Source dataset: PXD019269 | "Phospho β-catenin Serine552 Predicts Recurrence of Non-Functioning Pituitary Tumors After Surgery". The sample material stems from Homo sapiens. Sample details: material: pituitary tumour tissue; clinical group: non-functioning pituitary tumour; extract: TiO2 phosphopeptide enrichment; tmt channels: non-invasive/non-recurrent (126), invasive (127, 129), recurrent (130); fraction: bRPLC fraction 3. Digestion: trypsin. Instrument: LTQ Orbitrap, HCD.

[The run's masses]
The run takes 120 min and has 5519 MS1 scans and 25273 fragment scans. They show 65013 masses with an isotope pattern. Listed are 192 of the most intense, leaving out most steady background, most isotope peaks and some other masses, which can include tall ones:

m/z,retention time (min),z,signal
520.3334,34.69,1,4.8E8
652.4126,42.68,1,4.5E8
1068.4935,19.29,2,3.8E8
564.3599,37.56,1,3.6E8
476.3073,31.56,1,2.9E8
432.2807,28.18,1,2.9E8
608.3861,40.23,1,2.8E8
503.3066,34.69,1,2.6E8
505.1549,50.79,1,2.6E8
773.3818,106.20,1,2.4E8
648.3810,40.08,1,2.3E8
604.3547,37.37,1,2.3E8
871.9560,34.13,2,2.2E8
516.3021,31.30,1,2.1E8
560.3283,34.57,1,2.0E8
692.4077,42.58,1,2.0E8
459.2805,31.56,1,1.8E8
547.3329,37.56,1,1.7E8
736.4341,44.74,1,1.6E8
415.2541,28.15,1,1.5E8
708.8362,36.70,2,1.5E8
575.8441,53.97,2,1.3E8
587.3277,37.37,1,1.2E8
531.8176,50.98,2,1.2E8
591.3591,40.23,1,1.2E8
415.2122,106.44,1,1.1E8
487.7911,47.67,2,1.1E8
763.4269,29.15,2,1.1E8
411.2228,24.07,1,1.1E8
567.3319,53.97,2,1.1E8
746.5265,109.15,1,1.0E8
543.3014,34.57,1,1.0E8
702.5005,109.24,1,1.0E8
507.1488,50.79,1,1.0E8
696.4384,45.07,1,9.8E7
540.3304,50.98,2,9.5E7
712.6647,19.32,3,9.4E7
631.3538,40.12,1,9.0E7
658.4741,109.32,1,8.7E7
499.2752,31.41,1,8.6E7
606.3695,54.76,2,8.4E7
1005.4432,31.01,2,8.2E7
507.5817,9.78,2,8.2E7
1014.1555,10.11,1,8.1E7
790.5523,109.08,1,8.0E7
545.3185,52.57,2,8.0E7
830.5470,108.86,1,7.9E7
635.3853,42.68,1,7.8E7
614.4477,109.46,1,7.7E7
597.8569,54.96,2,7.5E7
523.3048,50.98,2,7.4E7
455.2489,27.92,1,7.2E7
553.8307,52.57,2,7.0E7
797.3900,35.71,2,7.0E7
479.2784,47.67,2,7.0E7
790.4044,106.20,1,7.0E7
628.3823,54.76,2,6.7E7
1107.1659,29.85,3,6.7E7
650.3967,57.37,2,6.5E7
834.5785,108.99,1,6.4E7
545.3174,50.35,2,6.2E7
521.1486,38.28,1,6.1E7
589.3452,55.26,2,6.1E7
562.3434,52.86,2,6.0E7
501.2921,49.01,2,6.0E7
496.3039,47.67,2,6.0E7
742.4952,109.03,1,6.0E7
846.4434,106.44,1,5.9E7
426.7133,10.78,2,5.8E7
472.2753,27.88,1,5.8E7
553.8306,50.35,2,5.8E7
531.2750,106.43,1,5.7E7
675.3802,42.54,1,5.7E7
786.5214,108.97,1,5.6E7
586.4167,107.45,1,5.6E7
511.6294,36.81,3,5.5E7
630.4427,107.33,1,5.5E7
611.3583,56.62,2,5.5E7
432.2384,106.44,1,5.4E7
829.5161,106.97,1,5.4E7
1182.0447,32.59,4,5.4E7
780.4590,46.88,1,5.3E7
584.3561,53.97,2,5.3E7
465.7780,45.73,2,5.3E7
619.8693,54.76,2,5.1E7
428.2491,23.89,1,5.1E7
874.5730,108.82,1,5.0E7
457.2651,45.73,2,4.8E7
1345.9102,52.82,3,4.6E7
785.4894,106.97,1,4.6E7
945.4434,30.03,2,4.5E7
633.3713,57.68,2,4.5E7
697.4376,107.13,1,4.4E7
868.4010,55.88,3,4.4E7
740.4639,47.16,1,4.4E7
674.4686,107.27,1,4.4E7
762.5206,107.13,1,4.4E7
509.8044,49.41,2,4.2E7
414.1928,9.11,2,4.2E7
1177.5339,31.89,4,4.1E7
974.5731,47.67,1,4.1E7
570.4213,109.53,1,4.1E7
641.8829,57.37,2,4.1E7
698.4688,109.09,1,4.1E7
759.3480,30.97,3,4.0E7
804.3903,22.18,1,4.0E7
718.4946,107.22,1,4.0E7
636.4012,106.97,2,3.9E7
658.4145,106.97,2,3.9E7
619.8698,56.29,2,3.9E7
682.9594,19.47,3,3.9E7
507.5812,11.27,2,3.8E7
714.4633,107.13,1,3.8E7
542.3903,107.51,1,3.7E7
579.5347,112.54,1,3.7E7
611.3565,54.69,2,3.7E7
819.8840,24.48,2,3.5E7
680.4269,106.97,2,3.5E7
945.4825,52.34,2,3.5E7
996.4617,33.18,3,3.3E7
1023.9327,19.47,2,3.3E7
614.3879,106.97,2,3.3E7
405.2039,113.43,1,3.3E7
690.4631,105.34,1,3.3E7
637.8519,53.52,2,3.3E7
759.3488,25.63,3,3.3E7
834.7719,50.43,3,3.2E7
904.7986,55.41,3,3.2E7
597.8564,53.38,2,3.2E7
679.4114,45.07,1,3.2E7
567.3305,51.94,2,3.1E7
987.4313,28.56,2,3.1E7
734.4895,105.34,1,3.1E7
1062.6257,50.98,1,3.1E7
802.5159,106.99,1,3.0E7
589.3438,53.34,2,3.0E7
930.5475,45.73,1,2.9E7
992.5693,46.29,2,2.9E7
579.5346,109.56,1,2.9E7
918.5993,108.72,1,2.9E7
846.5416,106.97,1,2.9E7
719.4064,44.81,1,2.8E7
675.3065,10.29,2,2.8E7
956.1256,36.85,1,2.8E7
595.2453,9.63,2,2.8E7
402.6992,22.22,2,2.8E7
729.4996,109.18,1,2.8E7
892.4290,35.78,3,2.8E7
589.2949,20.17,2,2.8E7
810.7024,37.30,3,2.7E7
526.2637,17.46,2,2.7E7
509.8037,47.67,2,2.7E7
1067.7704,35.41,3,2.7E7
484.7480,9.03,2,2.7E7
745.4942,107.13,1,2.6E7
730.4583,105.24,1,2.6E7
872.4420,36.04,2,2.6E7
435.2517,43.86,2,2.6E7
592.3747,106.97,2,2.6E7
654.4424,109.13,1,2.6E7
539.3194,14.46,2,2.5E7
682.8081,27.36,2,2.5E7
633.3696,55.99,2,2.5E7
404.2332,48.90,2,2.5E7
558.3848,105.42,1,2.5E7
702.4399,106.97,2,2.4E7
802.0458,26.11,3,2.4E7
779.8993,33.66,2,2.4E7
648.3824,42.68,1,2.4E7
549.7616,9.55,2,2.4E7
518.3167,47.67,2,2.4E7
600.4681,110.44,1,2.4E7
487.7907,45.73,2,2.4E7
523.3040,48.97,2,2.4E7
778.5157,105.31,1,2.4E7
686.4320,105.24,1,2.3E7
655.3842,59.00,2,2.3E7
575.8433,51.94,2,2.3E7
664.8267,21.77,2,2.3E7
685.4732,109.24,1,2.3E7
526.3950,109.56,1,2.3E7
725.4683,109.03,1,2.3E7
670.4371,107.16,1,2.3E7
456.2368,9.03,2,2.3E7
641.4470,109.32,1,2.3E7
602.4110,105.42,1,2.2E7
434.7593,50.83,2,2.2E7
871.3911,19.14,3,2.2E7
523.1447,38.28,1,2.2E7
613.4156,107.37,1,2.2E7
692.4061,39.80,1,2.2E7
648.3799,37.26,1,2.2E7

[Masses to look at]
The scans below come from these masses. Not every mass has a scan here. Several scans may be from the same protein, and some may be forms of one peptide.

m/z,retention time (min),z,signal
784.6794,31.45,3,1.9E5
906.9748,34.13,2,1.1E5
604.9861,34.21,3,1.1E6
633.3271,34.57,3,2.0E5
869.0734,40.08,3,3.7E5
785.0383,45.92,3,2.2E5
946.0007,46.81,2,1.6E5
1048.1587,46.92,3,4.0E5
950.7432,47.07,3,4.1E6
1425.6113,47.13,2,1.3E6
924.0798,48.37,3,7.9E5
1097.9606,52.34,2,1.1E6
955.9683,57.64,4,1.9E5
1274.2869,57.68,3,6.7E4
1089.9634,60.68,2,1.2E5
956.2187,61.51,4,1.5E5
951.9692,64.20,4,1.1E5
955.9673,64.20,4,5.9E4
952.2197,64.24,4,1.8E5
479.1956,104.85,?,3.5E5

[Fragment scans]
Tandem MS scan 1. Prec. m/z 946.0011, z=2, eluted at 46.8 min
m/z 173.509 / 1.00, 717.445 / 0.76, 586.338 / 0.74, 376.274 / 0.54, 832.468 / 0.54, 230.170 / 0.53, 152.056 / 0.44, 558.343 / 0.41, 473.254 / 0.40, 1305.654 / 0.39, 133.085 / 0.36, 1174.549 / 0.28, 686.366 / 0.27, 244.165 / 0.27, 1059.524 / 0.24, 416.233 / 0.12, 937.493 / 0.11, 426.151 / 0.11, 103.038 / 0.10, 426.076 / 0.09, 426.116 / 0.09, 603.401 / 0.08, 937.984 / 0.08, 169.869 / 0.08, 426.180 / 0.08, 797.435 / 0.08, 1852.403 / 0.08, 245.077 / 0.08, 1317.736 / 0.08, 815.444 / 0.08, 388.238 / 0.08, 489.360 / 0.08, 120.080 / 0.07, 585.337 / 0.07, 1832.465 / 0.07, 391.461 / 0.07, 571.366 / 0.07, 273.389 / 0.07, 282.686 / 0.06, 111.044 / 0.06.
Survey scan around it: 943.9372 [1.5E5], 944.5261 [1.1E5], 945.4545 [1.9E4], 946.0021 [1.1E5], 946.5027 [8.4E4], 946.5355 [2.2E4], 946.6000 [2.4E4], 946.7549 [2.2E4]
Putative IDs:
#1 [+229.1629]-GEGLPNFDN[+0.9840]NNIK[+229.1629] (0.99)
Protein: DnaJ homolog subfamily B member 11 (DNAJB11, Q9UBS4)
What each peak is:
mz,ion
120.080,immonium F
230.170,tag ion
376.274,y1
388.238,a2
416.233,b2
473.254,b3
489.360,y2
558.343,a4
586.338,b4
603.401,y3
717.445,y4
797.435,b6
815.444,y5-NH3
832.468,y5
937.493,p-NH3++
1059.524,b8
1174.549,b9
1305.654,y9

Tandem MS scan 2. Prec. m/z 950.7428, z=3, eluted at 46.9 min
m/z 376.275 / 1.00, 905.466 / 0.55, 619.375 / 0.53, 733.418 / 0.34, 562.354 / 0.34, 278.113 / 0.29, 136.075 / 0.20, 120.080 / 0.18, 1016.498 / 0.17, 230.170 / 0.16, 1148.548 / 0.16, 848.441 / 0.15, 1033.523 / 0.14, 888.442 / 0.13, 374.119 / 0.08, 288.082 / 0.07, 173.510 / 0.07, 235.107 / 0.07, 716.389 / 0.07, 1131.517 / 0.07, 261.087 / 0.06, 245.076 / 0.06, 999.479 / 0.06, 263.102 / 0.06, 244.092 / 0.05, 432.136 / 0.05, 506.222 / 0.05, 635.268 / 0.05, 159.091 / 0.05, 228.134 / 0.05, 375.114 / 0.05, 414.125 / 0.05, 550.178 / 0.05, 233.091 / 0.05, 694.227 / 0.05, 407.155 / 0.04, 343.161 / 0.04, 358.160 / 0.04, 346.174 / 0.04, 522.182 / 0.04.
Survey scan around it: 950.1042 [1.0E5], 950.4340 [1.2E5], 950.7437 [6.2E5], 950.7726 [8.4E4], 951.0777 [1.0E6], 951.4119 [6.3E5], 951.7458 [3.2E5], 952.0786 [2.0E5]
Putative IDs:
#1 YNLDEETTSAGSGDDFDQGDNGWK[+229.1629] (0.90)
Protein: Transmembrane 9 superfamily member 1 (TM9SF1, O15321)
What each peak is:
mz,ion
120.080,immonium F
136.075,immonium Y
159.091,immonium W
228.134,int(NL)
230.170,tag ion
235.107,int(DF-CO)
244.092,int(DQ)
245.076,int(DE)
261.087,b2-NH3
263.102,int(DF)
278.113,b2
288.082,int(GDD)
343.161,int(NLD)
358.160,int(LDE)
374.119,int(DEE)
375.114,int(SGDD)
376.275,y1
506.222,b4
562.354,y2
619.375,y3
635.268,b5
716.389,y4-NH3
733.418,y4
848.441,y5
888.442,y6-NH3
905.466,y6
1016.498,y7-NH3
1033.523,y7
1131.517,y8-NH3
1148.548,y8

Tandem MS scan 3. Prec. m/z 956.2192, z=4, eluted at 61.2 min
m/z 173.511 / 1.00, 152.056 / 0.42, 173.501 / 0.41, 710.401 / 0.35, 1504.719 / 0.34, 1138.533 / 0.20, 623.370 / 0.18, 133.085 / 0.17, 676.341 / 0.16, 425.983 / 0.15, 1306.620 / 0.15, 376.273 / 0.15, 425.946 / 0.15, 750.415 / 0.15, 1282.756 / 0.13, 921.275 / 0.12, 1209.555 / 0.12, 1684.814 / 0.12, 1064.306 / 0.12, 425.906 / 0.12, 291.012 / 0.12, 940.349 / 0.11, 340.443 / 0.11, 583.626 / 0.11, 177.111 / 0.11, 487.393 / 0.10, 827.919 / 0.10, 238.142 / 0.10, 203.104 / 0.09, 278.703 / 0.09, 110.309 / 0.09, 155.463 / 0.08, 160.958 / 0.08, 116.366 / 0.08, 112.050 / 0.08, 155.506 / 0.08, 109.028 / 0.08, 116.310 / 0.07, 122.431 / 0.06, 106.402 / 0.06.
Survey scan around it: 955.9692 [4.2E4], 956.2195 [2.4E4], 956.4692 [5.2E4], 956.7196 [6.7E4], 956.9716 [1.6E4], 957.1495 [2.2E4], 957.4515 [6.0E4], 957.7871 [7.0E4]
Putative IDs:
#1 [+229.1629]-GPPAASPAM[+15.9949]S[+79.9663]PTTPVVTGATSLPTPAPYAMPEFQR at M+1 (0.35)
#2 [+229.1629]-GPPAASPAM[+15.9949]SPTT[+79.9663]PVVTGATSLPTPAPYAMPEFQR at M+1 (0.10)
#3 [+229.1629]-GPPAASPAM[+15.9949]SPTTPVVTGATS[+79.9663]LPTPAPYAMPEFQR at M+1 (0.05)
Protein: AMP deaminase 3 (AMPD3, Q01432), if the peptide is right
What each peak is (top candidate):
mz,ion
623.370,b5
676.341,y5
710.401,b6
1138.533,y9
1306.620,y11
1504.719,y13

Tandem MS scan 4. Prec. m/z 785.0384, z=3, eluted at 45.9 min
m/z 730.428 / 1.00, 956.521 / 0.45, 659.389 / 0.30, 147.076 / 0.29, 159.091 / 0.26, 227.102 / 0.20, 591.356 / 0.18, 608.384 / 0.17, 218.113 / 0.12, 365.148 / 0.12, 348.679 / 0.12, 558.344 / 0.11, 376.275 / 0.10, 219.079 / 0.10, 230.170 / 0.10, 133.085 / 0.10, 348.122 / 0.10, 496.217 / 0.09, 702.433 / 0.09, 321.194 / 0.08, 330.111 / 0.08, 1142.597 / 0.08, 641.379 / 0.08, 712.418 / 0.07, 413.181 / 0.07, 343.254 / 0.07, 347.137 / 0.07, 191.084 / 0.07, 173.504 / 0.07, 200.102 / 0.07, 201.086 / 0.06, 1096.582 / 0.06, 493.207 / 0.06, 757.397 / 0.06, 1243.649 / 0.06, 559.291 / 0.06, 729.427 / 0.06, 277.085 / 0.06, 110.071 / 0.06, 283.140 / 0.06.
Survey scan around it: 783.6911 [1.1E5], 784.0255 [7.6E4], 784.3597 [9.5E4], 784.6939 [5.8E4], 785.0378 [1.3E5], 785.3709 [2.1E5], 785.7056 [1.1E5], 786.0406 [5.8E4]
Putative IDs:
#1 [+229.1629]-ISQTAPEWTAQAM[+15.9949]EAQM[+15.9949]AQ (0.99)
Protein: COP9 signalosome complex subunit 4 (COPS4, Q9BT78)
What each peak is:
mz,ion
147.076,y1
159.091,immonium W
191.084,int(AM[+15.9949]-CO)
200.102,y2-H2O
201.086,y2-NH3
218.113,y2
219.079,int(AM[+15.9949])
227.102,int(PE)
230.170,tag ion
277.085,int(M[+15.9949]E)
343.254,b1
347.137,y3-H2O
348.122,y3-NH3
365.148,y3
413.181,int(PEW)
493.207,y4
558.344,b3
641.379,b4-H2O
659.389,b4
702.433,a5
712.418,b5-H2O
730.428,b5
956.521,b7
1142.597,b8
1243.649,b9

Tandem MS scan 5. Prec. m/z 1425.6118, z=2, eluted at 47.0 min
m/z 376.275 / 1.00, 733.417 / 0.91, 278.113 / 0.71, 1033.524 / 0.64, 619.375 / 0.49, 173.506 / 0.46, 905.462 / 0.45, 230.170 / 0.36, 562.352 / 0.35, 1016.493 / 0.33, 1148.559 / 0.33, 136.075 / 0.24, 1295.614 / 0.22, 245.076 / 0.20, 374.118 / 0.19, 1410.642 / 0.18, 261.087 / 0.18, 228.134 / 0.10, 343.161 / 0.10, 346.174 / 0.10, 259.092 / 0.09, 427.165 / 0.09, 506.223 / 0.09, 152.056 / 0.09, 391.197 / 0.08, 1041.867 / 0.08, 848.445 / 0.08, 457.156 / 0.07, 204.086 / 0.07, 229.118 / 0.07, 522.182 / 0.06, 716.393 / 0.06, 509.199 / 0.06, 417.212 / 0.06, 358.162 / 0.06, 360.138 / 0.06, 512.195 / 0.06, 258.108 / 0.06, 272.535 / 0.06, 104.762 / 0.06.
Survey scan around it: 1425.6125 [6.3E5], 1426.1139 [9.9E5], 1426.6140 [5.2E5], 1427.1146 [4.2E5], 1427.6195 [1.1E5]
Same neutral mass as scan 2, at another charge and at about the same time. The peaks in common include that scan's y1, y2, y3, y4, y5, y6, y7 and y8.
Putative IDs:
#1 YNLDEETTSAGSGDDFDQGDNGWK[+229.1629] (0.99)
Protein: Transmembrane 9 superfamily member 1 (TM9SF1, O15321)
What each peak is:
mz,ion
136.075,immonium Y
228.134,int(NL)
229.118,int(LD)
230.170,tag ion
245.076,int(DE)
259.092,int(EE)
261.087,b2-NH3
278.113,b2
343.161,int(NLD)
358.162,int(LDE)
360.138,int(EET)
374.118,int(DEE)
376.275,y1
391.197,b3
506.223,b4
562.352,y2
619.375,y3
716.393,y4-NH3
733.417,y4
848.445,y5
905.462,y6
1016.493,y7-NH3
1033.524,y7
1148.559,y8
1295.614,y9
1410.642,y10

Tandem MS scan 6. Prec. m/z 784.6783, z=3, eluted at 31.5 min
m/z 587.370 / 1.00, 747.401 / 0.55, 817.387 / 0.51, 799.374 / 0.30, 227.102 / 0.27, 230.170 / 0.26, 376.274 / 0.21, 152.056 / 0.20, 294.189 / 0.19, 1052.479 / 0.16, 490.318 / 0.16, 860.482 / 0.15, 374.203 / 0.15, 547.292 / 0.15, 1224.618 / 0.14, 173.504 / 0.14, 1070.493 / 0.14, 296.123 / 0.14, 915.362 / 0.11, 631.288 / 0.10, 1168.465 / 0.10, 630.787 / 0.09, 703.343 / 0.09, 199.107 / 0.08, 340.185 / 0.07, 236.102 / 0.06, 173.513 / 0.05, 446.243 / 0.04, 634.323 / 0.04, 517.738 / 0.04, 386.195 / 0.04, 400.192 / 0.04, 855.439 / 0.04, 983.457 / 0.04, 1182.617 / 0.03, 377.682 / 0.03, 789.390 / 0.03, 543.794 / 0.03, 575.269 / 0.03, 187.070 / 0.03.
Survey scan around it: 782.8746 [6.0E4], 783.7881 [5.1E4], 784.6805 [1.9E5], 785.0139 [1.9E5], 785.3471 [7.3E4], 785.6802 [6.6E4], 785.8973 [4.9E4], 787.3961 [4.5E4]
Putative IDs:
#1 [+229.1629]-SETSS[+79.9663]NPSS[+79.9663]PEIC[+57.0215]PNK[+229.1629] (0.70)
#2 [+229.1629]-SETSS[+79.9663]NPS[+79.9663]SPEIC[+57.0215]PNK[+229.1629] (0.25)
Protein: Rap1 GTPase-activating protein 2 (RAP1GAP2, Q684P5)
What each peak is (top candidate):
mz,ion
199.107,int(PE-CO)
227.102,int(PE)
230.170,tag ion
294.189,y3++
340.185,int(PEI)
374.203,y4++
376.274,y1
446.243,b2
490.318,y2
543.794,y7++
547.292,b3
587.370,y3
634.323,b4
703.343,b5-H3PO4
747.401,y4
817.387,b6-H3PO4
860.482,y5
915.362,b6
1168.465,b9-H3PO4

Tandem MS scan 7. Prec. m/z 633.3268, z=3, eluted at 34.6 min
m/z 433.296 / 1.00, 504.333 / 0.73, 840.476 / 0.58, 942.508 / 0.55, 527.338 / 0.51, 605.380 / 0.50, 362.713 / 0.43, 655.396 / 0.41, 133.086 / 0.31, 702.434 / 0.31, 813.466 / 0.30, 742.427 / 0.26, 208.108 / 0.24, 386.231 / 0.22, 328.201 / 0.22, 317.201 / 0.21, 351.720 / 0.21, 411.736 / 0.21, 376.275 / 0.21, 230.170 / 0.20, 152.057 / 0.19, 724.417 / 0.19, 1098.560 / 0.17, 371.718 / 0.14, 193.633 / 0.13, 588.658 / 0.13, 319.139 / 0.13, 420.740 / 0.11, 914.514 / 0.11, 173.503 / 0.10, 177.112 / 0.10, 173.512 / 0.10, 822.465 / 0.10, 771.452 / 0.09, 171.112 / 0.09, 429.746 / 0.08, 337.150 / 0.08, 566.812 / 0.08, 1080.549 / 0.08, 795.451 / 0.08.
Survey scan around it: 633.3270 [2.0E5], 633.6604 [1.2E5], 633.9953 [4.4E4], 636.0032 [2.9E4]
Putative IDs:
#1 [+229.1629]-SPLQSAESS[+79.9663]PTAGK[+229.1629] (0.98)
Protein: Testis-expressed protein 2 (TEX2, Q8IWB9)
What each peak is:
mz,ion
230.170,tag ion
317.201,b1
351.720,y5++
376.275,y1
386.231,y6-H3PO4++
429.746,y7-H3PO4++
433.296,y2
504.333,y3
527.338,b3
605.380,y4
655.396,b4
702.434,y5
724.417,b5-H2O
742.427,b5
771.452,y6-H3PO4
795.451,b6-H2O
813.466,b6
914.514,a7
942.508,b7
1098.560,b9-H3PO4

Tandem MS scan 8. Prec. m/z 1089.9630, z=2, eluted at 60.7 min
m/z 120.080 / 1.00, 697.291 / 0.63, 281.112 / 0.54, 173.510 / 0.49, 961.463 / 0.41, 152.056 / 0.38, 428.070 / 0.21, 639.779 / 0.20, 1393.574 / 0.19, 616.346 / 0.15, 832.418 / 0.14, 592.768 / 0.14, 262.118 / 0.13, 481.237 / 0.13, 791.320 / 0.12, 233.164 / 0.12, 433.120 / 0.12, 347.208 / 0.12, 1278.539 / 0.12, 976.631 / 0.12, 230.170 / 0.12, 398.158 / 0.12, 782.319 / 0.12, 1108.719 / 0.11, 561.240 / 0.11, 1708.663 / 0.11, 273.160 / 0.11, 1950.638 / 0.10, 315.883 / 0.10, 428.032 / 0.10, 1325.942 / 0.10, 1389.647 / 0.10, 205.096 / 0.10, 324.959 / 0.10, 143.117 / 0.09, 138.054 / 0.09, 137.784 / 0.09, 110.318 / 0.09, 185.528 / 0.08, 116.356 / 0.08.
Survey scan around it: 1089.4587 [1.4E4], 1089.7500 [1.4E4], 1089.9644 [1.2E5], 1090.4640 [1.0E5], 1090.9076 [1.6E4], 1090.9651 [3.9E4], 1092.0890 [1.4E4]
Putative IDs:
#1 [+229.1629]-KEESEESDDDMGFGLFD (0.80)
#2 K[+229.1629]EESEESDDDMGFGLFD (0.05)
Protein: Large ribosomal subunit protein P2 (RPLP2, P05387) (or a close relative)
What each peak is (top candidate):
mz,ion
120.080,immonium F
205.096,int(GF)
230.170,tag ion
262.118,int(GFG)
281.112,y2
433.120,int(SDDD)
616.346,b3
639.779,b9++
697.291,b10++
782.319,b12-H2O++
791.320,b12++
832.418,b5
961.463,b6
1278.539,b9
1393.574,b10

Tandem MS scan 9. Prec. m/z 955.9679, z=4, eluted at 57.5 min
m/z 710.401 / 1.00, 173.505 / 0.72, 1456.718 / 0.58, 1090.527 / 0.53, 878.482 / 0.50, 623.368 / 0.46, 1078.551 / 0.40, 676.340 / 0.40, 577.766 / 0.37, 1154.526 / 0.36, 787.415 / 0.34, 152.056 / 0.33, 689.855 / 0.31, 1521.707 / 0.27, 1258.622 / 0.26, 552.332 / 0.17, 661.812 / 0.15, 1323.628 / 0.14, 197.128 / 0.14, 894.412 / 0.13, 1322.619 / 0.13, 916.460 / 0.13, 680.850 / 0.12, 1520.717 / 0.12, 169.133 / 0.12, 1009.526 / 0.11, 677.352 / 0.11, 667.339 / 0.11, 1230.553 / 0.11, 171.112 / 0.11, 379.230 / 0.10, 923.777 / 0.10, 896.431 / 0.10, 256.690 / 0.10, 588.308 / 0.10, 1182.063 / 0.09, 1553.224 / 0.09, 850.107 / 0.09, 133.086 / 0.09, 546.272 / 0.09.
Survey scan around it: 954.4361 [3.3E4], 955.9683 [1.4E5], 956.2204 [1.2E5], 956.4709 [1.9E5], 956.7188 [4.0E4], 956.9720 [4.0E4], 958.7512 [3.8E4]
Putative IDs:
#1 [+229.1629]-GPPAASPAMS[+79.9663]PTTPVVTGATSLPTPAPYAM[+15.9949]PEFQR (0.85)
Protein: AMP deaminase 3 (AMPD3, Q01432)
What each peak is:
mz,ion
169.133,int(PV-CO)
197.128,int(PV)
552.332,b4
577.766,y9++
623.368,b5
661.812,y11++
676.340,y5
710.401,b6
878.482,b8
894.412,y7
1009.526,b9
1078.551,b10-H3PO4
1090.527,y9-CH4SO
1154.526,y9
1258.622,y11-CH4SO
1322.619,y11
1323.628,y11 M+1
1456.718,y13-CH4SO
1520.717,y13

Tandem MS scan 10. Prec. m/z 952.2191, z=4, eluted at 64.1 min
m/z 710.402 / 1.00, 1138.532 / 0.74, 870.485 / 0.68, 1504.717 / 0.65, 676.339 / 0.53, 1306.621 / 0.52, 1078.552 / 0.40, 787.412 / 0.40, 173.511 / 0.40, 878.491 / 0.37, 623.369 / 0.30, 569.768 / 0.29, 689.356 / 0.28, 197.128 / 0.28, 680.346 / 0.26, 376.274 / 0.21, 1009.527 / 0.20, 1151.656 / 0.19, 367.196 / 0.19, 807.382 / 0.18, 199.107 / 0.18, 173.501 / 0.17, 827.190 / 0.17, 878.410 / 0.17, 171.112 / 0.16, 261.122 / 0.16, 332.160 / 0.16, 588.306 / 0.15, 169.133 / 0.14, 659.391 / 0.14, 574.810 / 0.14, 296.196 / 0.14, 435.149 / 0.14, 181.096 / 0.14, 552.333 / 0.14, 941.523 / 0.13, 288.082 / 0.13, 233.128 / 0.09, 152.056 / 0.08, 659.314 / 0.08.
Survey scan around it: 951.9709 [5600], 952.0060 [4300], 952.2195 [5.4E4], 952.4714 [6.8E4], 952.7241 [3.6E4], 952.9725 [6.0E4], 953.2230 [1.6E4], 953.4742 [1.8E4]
Putative IDs:
#1 [+229.1629]-GPPAASPAMS[+79.9663]PTTPVVTGATSLPTPAPYAMPEFQR at M+1 (0.85)
Protein: AMP deaminase 3 (AMPD3, Q01432)
What each peak is:
mz,ion
169.133,int(PV-CO)
171.112,int(PT-CO)
181.096,int(PT-H2O)
197.128,int(PV)
199.107,int(PT)
233.128,int(PY-CO)
261.122,int(PY)
296.196,int(PVV)
332.160,int(APY)
367.196,int(PTPA)
552.333,b4
569.768,y9++
623.369,b5
659.314,y5-NH3
676.339,y5
710.402,b6
807.382,y6
878.410,y7
878.491,b8
1009.527,b9
1078.552,b10-H3PO4
1138.532,y9
1306.621,y11
1504.717,y13

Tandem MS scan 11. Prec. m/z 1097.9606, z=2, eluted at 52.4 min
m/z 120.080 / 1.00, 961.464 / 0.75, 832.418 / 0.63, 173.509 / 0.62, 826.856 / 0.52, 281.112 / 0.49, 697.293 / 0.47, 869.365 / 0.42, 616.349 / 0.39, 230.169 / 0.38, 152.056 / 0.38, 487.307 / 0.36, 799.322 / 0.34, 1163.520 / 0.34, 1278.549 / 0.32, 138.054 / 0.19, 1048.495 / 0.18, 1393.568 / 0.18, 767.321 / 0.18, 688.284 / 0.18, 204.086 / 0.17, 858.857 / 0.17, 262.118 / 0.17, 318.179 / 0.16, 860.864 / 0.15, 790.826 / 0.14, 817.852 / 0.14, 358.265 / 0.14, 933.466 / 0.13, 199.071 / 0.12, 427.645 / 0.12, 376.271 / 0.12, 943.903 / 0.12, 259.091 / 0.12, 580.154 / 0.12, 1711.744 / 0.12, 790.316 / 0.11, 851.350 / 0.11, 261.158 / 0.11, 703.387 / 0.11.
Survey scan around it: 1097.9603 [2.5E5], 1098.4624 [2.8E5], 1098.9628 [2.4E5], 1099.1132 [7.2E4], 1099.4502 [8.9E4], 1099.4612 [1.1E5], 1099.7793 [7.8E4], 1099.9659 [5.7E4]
Putative IDs:
#1 K[+229.1629]EESEESDDDM[+15.9949]GFGLFD (0.95)
Protein: Large ribosomal subunit protein P2 (RPLP2, P05387) (or a close relative)
What each peak is:
mz,ion
120.080,immonium F
230.169,tag ion
259.091,int(EE)
261.158,int(LF)
262.118,int(GFG)
281.112,y2
318.179,int(FGL)
487.307,b2
616.349,b3
688.284,b10-H2O++
697.293,b10++
703.387,b4
790.316,b12-H2O++
799.322,b12++
832.418,b5
933.466,a6
961.464,b6
1048.495,b7
1163.520,b8
1278.549,b9
1393.568,b10

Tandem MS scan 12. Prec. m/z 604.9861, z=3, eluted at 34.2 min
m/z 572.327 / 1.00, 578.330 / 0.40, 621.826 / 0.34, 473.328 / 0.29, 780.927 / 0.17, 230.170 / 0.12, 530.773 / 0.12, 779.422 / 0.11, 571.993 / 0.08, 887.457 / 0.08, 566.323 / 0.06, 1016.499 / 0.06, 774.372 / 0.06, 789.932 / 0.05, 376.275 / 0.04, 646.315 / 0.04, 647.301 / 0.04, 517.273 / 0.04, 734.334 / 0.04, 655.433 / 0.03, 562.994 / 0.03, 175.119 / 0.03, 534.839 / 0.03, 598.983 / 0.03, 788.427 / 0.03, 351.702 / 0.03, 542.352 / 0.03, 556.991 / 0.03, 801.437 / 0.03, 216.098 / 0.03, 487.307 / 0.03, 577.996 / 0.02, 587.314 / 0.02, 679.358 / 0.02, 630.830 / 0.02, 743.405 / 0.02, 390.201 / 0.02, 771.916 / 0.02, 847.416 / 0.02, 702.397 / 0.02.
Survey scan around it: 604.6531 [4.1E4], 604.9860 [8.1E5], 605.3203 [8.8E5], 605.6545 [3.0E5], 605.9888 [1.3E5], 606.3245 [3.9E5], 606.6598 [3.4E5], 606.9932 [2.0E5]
Putative IDs:
#1 [+229.1629]-C[+57.0215]QESLGRLS[+79.9663]PK[+229.1629] (0.99)
Protein: Synaptotagmin-like protein 4 (SYTL4, Q96C24)
What each peak is:
mz,ion
230.170,tag ion
376.275,y1
390.201,b1
473.328,y2
530.773,b7++
534.839,y8-H3PO4++
542.352,y3-H3PO4
572.327,p-H3PO4+++
587.314,b8++
598.983,p-H2O+++
621.826,b9-H3PO4++
647.301,b3
655.433,y4-H3PO4
734.334,b4
847.416,b5

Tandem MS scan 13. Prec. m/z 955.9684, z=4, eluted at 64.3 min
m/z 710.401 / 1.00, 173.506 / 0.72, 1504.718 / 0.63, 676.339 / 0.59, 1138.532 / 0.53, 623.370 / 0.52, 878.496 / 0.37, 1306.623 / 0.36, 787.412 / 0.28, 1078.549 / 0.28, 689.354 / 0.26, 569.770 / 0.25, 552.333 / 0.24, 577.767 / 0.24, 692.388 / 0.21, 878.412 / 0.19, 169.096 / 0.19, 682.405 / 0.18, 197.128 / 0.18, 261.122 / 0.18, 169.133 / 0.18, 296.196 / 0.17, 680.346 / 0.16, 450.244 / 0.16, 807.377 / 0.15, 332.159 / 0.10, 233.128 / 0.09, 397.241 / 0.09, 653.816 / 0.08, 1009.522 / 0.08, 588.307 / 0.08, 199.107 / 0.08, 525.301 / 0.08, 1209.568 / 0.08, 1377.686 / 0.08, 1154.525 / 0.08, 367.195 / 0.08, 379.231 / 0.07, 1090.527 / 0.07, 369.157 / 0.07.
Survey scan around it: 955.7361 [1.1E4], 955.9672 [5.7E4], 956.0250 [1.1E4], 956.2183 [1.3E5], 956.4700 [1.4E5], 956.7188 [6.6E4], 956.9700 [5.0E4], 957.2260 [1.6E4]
Same precursor as scan 9, but 7 min later. A modification may sit on another residue here, which would move the fragments between the two sites. Shared peaks include that scan's b4, b5, b6, b8 and y5.
Putative IDs:
#1 [+229.1629]-GPPAASPAM[+15.9949]S[+79.9663]PTTPVVTGATSLPTPAPYAMPEFQR (0.65)
#2 [+229.1629]-GPPAASPAM[+15.9949]SPTT[+79.9663]PVVTGATSLPTPAPYAMPEFQR (0.10)
Protein: AMP deaminase 3 (AMPD3, Q01432), if the peptide is right
What each peak is (top candidate):
mz,ion
169.096,int(PA)
169.133,int(PV-CO)
197.128,int(PV)
199.107,int(PT)
233.128,int(PY-CO)
261.122,int(PY)
296.196,int(PVV)
332.159,int(APY)
367.195,int(PTPA)
397.241,int(TPVV)
450.244,y3
525.301,int(PVVTGA)
552.333,b4
569.770,y9++
623.370,b5
653.816,y11++
676.339,y5
682.405,a6
692.388,b6-H2O
710.401,b6
807.377,y6
878.412,y7
878.496,b8
1138.532,y9
1209.568,y10
1306.623,y11
1504.718,y13

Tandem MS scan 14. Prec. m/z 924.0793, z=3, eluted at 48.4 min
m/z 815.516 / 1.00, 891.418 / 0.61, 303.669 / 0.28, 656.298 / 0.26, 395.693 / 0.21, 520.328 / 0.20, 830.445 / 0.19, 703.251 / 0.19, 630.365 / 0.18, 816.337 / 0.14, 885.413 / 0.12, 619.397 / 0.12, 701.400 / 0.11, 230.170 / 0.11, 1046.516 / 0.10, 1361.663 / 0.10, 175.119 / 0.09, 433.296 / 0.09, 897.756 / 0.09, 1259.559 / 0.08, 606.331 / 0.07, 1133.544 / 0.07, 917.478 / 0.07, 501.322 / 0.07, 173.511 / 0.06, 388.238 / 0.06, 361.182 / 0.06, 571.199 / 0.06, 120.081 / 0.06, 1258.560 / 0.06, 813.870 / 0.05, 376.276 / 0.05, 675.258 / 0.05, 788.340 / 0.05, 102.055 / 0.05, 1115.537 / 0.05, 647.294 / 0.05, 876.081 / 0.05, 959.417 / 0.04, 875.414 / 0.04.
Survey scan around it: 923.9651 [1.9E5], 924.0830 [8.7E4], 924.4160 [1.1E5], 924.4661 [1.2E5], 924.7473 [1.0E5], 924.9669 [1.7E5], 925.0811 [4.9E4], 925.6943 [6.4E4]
Putative IDs:
#1 [+229.1629]-SALEAESESLDSFTADS[+79.9663]DSTSRR (0.95)
Protein: Synaptotagmin-like protein 4 (SYTL4, Q96C24)
What each peak is:
mz,ion
102.055,immonium E
120.081,immonium F
175.119,y1
230.170,tag ion
303.669,y5++
361.182,y6++
388.238,b2
395.693,y7-H3PO4++
501.322,b3
606.331,y5
630.365,b4
656.298,y12-H3PO4++
701.400,b5
813.870,y15-H3PO4++
830.445,b6
891.418,p-H3PO4+++
917.478,b7
1046.516,b8
1115.537,b9-H2O
1133.544,b9
1361.663,b11

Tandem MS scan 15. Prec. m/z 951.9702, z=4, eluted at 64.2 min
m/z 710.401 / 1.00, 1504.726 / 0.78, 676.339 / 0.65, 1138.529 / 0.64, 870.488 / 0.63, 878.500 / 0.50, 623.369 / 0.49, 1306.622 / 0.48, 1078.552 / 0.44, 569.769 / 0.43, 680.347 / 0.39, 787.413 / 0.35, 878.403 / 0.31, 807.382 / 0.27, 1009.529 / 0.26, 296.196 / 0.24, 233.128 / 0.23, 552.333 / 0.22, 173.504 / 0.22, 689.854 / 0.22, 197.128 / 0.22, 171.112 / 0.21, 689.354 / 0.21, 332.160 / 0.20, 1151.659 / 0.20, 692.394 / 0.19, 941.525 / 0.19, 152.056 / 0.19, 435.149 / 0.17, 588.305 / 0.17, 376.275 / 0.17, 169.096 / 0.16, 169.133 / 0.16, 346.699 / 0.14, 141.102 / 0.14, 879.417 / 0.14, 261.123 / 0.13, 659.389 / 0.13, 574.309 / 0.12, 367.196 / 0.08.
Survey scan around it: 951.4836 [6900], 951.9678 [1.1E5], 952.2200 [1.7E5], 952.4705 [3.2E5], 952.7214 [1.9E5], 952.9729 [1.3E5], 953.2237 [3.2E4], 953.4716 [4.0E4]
Relative to scan 9, the neutral mass is about 15.99 Da lighter. Recurring here: that scan's b4, b5, b6, b9 and y5. Moved by the same mass, divided by the ion's charge: scan 9's y9 to 1138.529, y9++ to 569.769, y11 to 1306.622, y13 to 1504.726.
Putative IDs:
#1 [+229.1629]-GPPAASPAMS[+79.9663]PTTPVVTGATSLPTPAPYAMPEFQR (0.90)
Protein: AMP deaminase 3 (AMPD3, Q01432)
What each peak is:
mz,ion
141.102,int(PA-CO)
169.096,int(PA)
169.133,int(PV-CO)
197.128,int(PV)
233.128,int(PY-CO)
261.123,int(PY)
296.196,int(PVV)
332.160,int(APY)
367.196,int(PTPA)
552.333,b4
569.769,y9++
623.369,b5
676.339,y5
692.394,b6-H2O
710.401,b6
807.382,y6
1009.529,b9
1078.552,b10-H3PO4
1138.529,y9
1306.622,y11
1504.726,y13

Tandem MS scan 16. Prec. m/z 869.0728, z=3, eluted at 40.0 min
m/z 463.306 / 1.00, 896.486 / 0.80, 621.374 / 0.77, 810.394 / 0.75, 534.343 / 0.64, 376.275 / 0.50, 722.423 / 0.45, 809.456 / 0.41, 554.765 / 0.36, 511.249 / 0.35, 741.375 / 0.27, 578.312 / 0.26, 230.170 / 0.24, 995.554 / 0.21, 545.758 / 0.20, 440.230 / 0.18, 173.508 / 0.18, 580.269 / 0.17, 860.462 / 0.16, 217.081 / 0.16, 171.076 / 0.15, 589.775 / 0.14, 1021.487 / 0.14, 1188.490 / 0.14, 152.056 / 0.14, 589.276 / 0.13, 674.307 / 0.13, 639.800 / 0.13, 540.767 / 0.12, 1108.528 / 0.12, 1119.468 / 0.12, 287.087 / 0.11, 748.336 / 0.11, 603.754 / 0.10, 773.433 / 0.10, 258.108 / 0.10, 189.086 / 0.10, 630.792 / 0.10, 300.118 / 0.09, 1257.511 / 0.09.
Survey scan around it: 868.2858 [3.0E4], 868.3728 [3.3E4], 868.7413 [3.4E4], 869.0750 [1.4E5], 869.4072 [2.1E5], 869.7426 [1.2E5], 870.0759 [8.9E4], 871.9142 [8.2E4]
Putative IDs:
#1 [+229.1629]-SFNYS[+79.9663]PNSSTSEVSSTSASK[+229.1629] (0.99)
Protein: Regulation of nuclear pre-mRNA domain-containing protein 2 (RPRD2, Q5VT52)
What each peak is:
mz,ion
171.076,int(ST-H2O)
189.086,int(ST)
217.081,int(SE)
230.170,tag ion
376.275,y1
440.230,y7-NH3++
463.306,y2
534.343,y3
578.312,b3
621.374,y4
722.423,y5
741.375,b4
809.456,y6
810.394,b5-H3PO4
896.486,y7
995.554,y8
1021.487,b7-H3PO4
1108.528,b8-H3PO4
1119.468,b7
1188.490,b8-H2O

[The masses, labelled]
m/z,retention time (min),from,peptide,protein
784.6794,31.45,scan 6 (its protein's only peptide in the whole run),[+229.1629]-SETSS[+79.9663]NPSS[+79.9663]PEIC[+57.0215]PNK[+229.1629] (site uncertain),RAP1GAP2 (rests on one peptide)
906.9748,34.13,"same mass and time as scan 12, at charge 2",[+229.1629]-C[+57.0215]QESLGRLS[+79.9663]PK[+229.1629],SYTL4
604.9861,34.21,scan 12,[+229.1629]-C[+57.0215]QESLGRLS[+79.9663]PK[+229.1629],SYTL4
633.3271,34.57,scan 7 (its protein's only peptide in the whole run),[+229.1629]-SPLQSAESS[+79.9663]PTAGK[+229.1629],TEX2 (rests on one peptide)
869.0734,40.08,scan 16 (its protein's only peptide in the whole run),[+229.1629]-SFNYS[+79.9663]PNSSTSEVSSTSASK[+229.1629],RPRD2 (rests on one peptide)
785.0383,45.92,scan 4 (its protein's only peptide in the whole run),[+229.1629]-ISQTAPEWTAQAM[+15.9949]EAQM[+15.9949]AQ,COPS4 (rests on one peptide)
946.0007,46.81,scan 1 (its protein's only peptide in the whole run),[+229.1629]-GEGLPNFDN[+0.9840]NNIK[+229.1629],DNAJB11 (rests on one peptide)
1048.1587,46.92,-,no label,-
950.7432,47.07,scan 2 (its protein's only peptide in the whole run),YNLDEETTSAGSGDDFDQGDNGWK[+229.1629],TM9SF1 (rests on one peptide)
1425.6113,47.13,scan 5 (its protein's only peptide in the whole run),YNLDEETTSAGSGDDFDQGDNGWK[+229.1629],TM9SF1 (rests on one peptide)
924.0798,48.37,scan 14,[+229.1629]-SALEAESESLDSFTADS[+79.9663]DSTSRR,SYTL4
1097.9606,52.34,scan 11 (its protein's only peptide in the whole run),K[+229.1629]EESEESDDDM[+15.9949]GFGLFD,RPLP2 (or a close relative) (rests on one peptide)
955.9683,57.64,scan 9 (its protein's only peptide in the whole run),[+229.1629]-GPPAASPAMS[+79.9663]PTTPVVTGATSLPTPAPYAM[+15.9949]PEFQR,AMPD3 (rests on one peptide)
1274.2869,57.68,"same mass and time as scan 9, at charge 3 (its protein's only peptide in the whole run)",[+229.1629]-GPPAASPAMS[+79.9663]PTTPVVTGATSLPTPAPYAM[+15.9949]PEFQR,AMPD3 (rests on one peptide)
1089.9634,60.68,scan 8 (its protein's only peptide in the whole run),[+229.1629]-KEESEESDDDMGFGLFD (site uncertain),RPLP2 (or a close relative) (rests on one peptide)
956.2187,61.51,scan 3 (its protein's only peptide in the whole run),[+229.1629]-GPPAASPAM[+15.9949]S[+79.9663]PTTPVVTGATSLPTPAPYAMPEFQR at M+1 (only a guess),"AMPD3, if the peptide is right (rests on one peptide)"
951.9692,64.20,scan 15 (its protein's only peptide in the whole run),[+229.1629]-GPPAASPAMS[+79.9663]PTTPVVTGATSLPTPAPYAMPEFQR,AMPD3 (rests on one peptide)
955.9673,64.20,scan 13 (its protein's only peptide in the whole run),[+229.1629]-GPPAASPAM[+15.9949]S[+79.9663]PTTPVVTGATSLPTPAPYAMPEFQR (uncertain),"AMPD3, if the peptide is right (rests on one peptide)"
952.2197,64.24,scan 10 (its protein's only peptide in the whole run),[+229.1629]-GPPAASPAMS[+79.9663]PTTPVVTGATSLPTPAPYAMPEFQR at M+1,AMPD3 (rests on one peptide)
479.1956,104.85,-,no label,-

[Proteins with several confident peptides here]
- Scans 12 and 14: 2 peptides of Synaptotagmin-like protein 4 (SYTL4, Q96C24). These scans cover residues 66-76 and 193-215 of its 671 residues.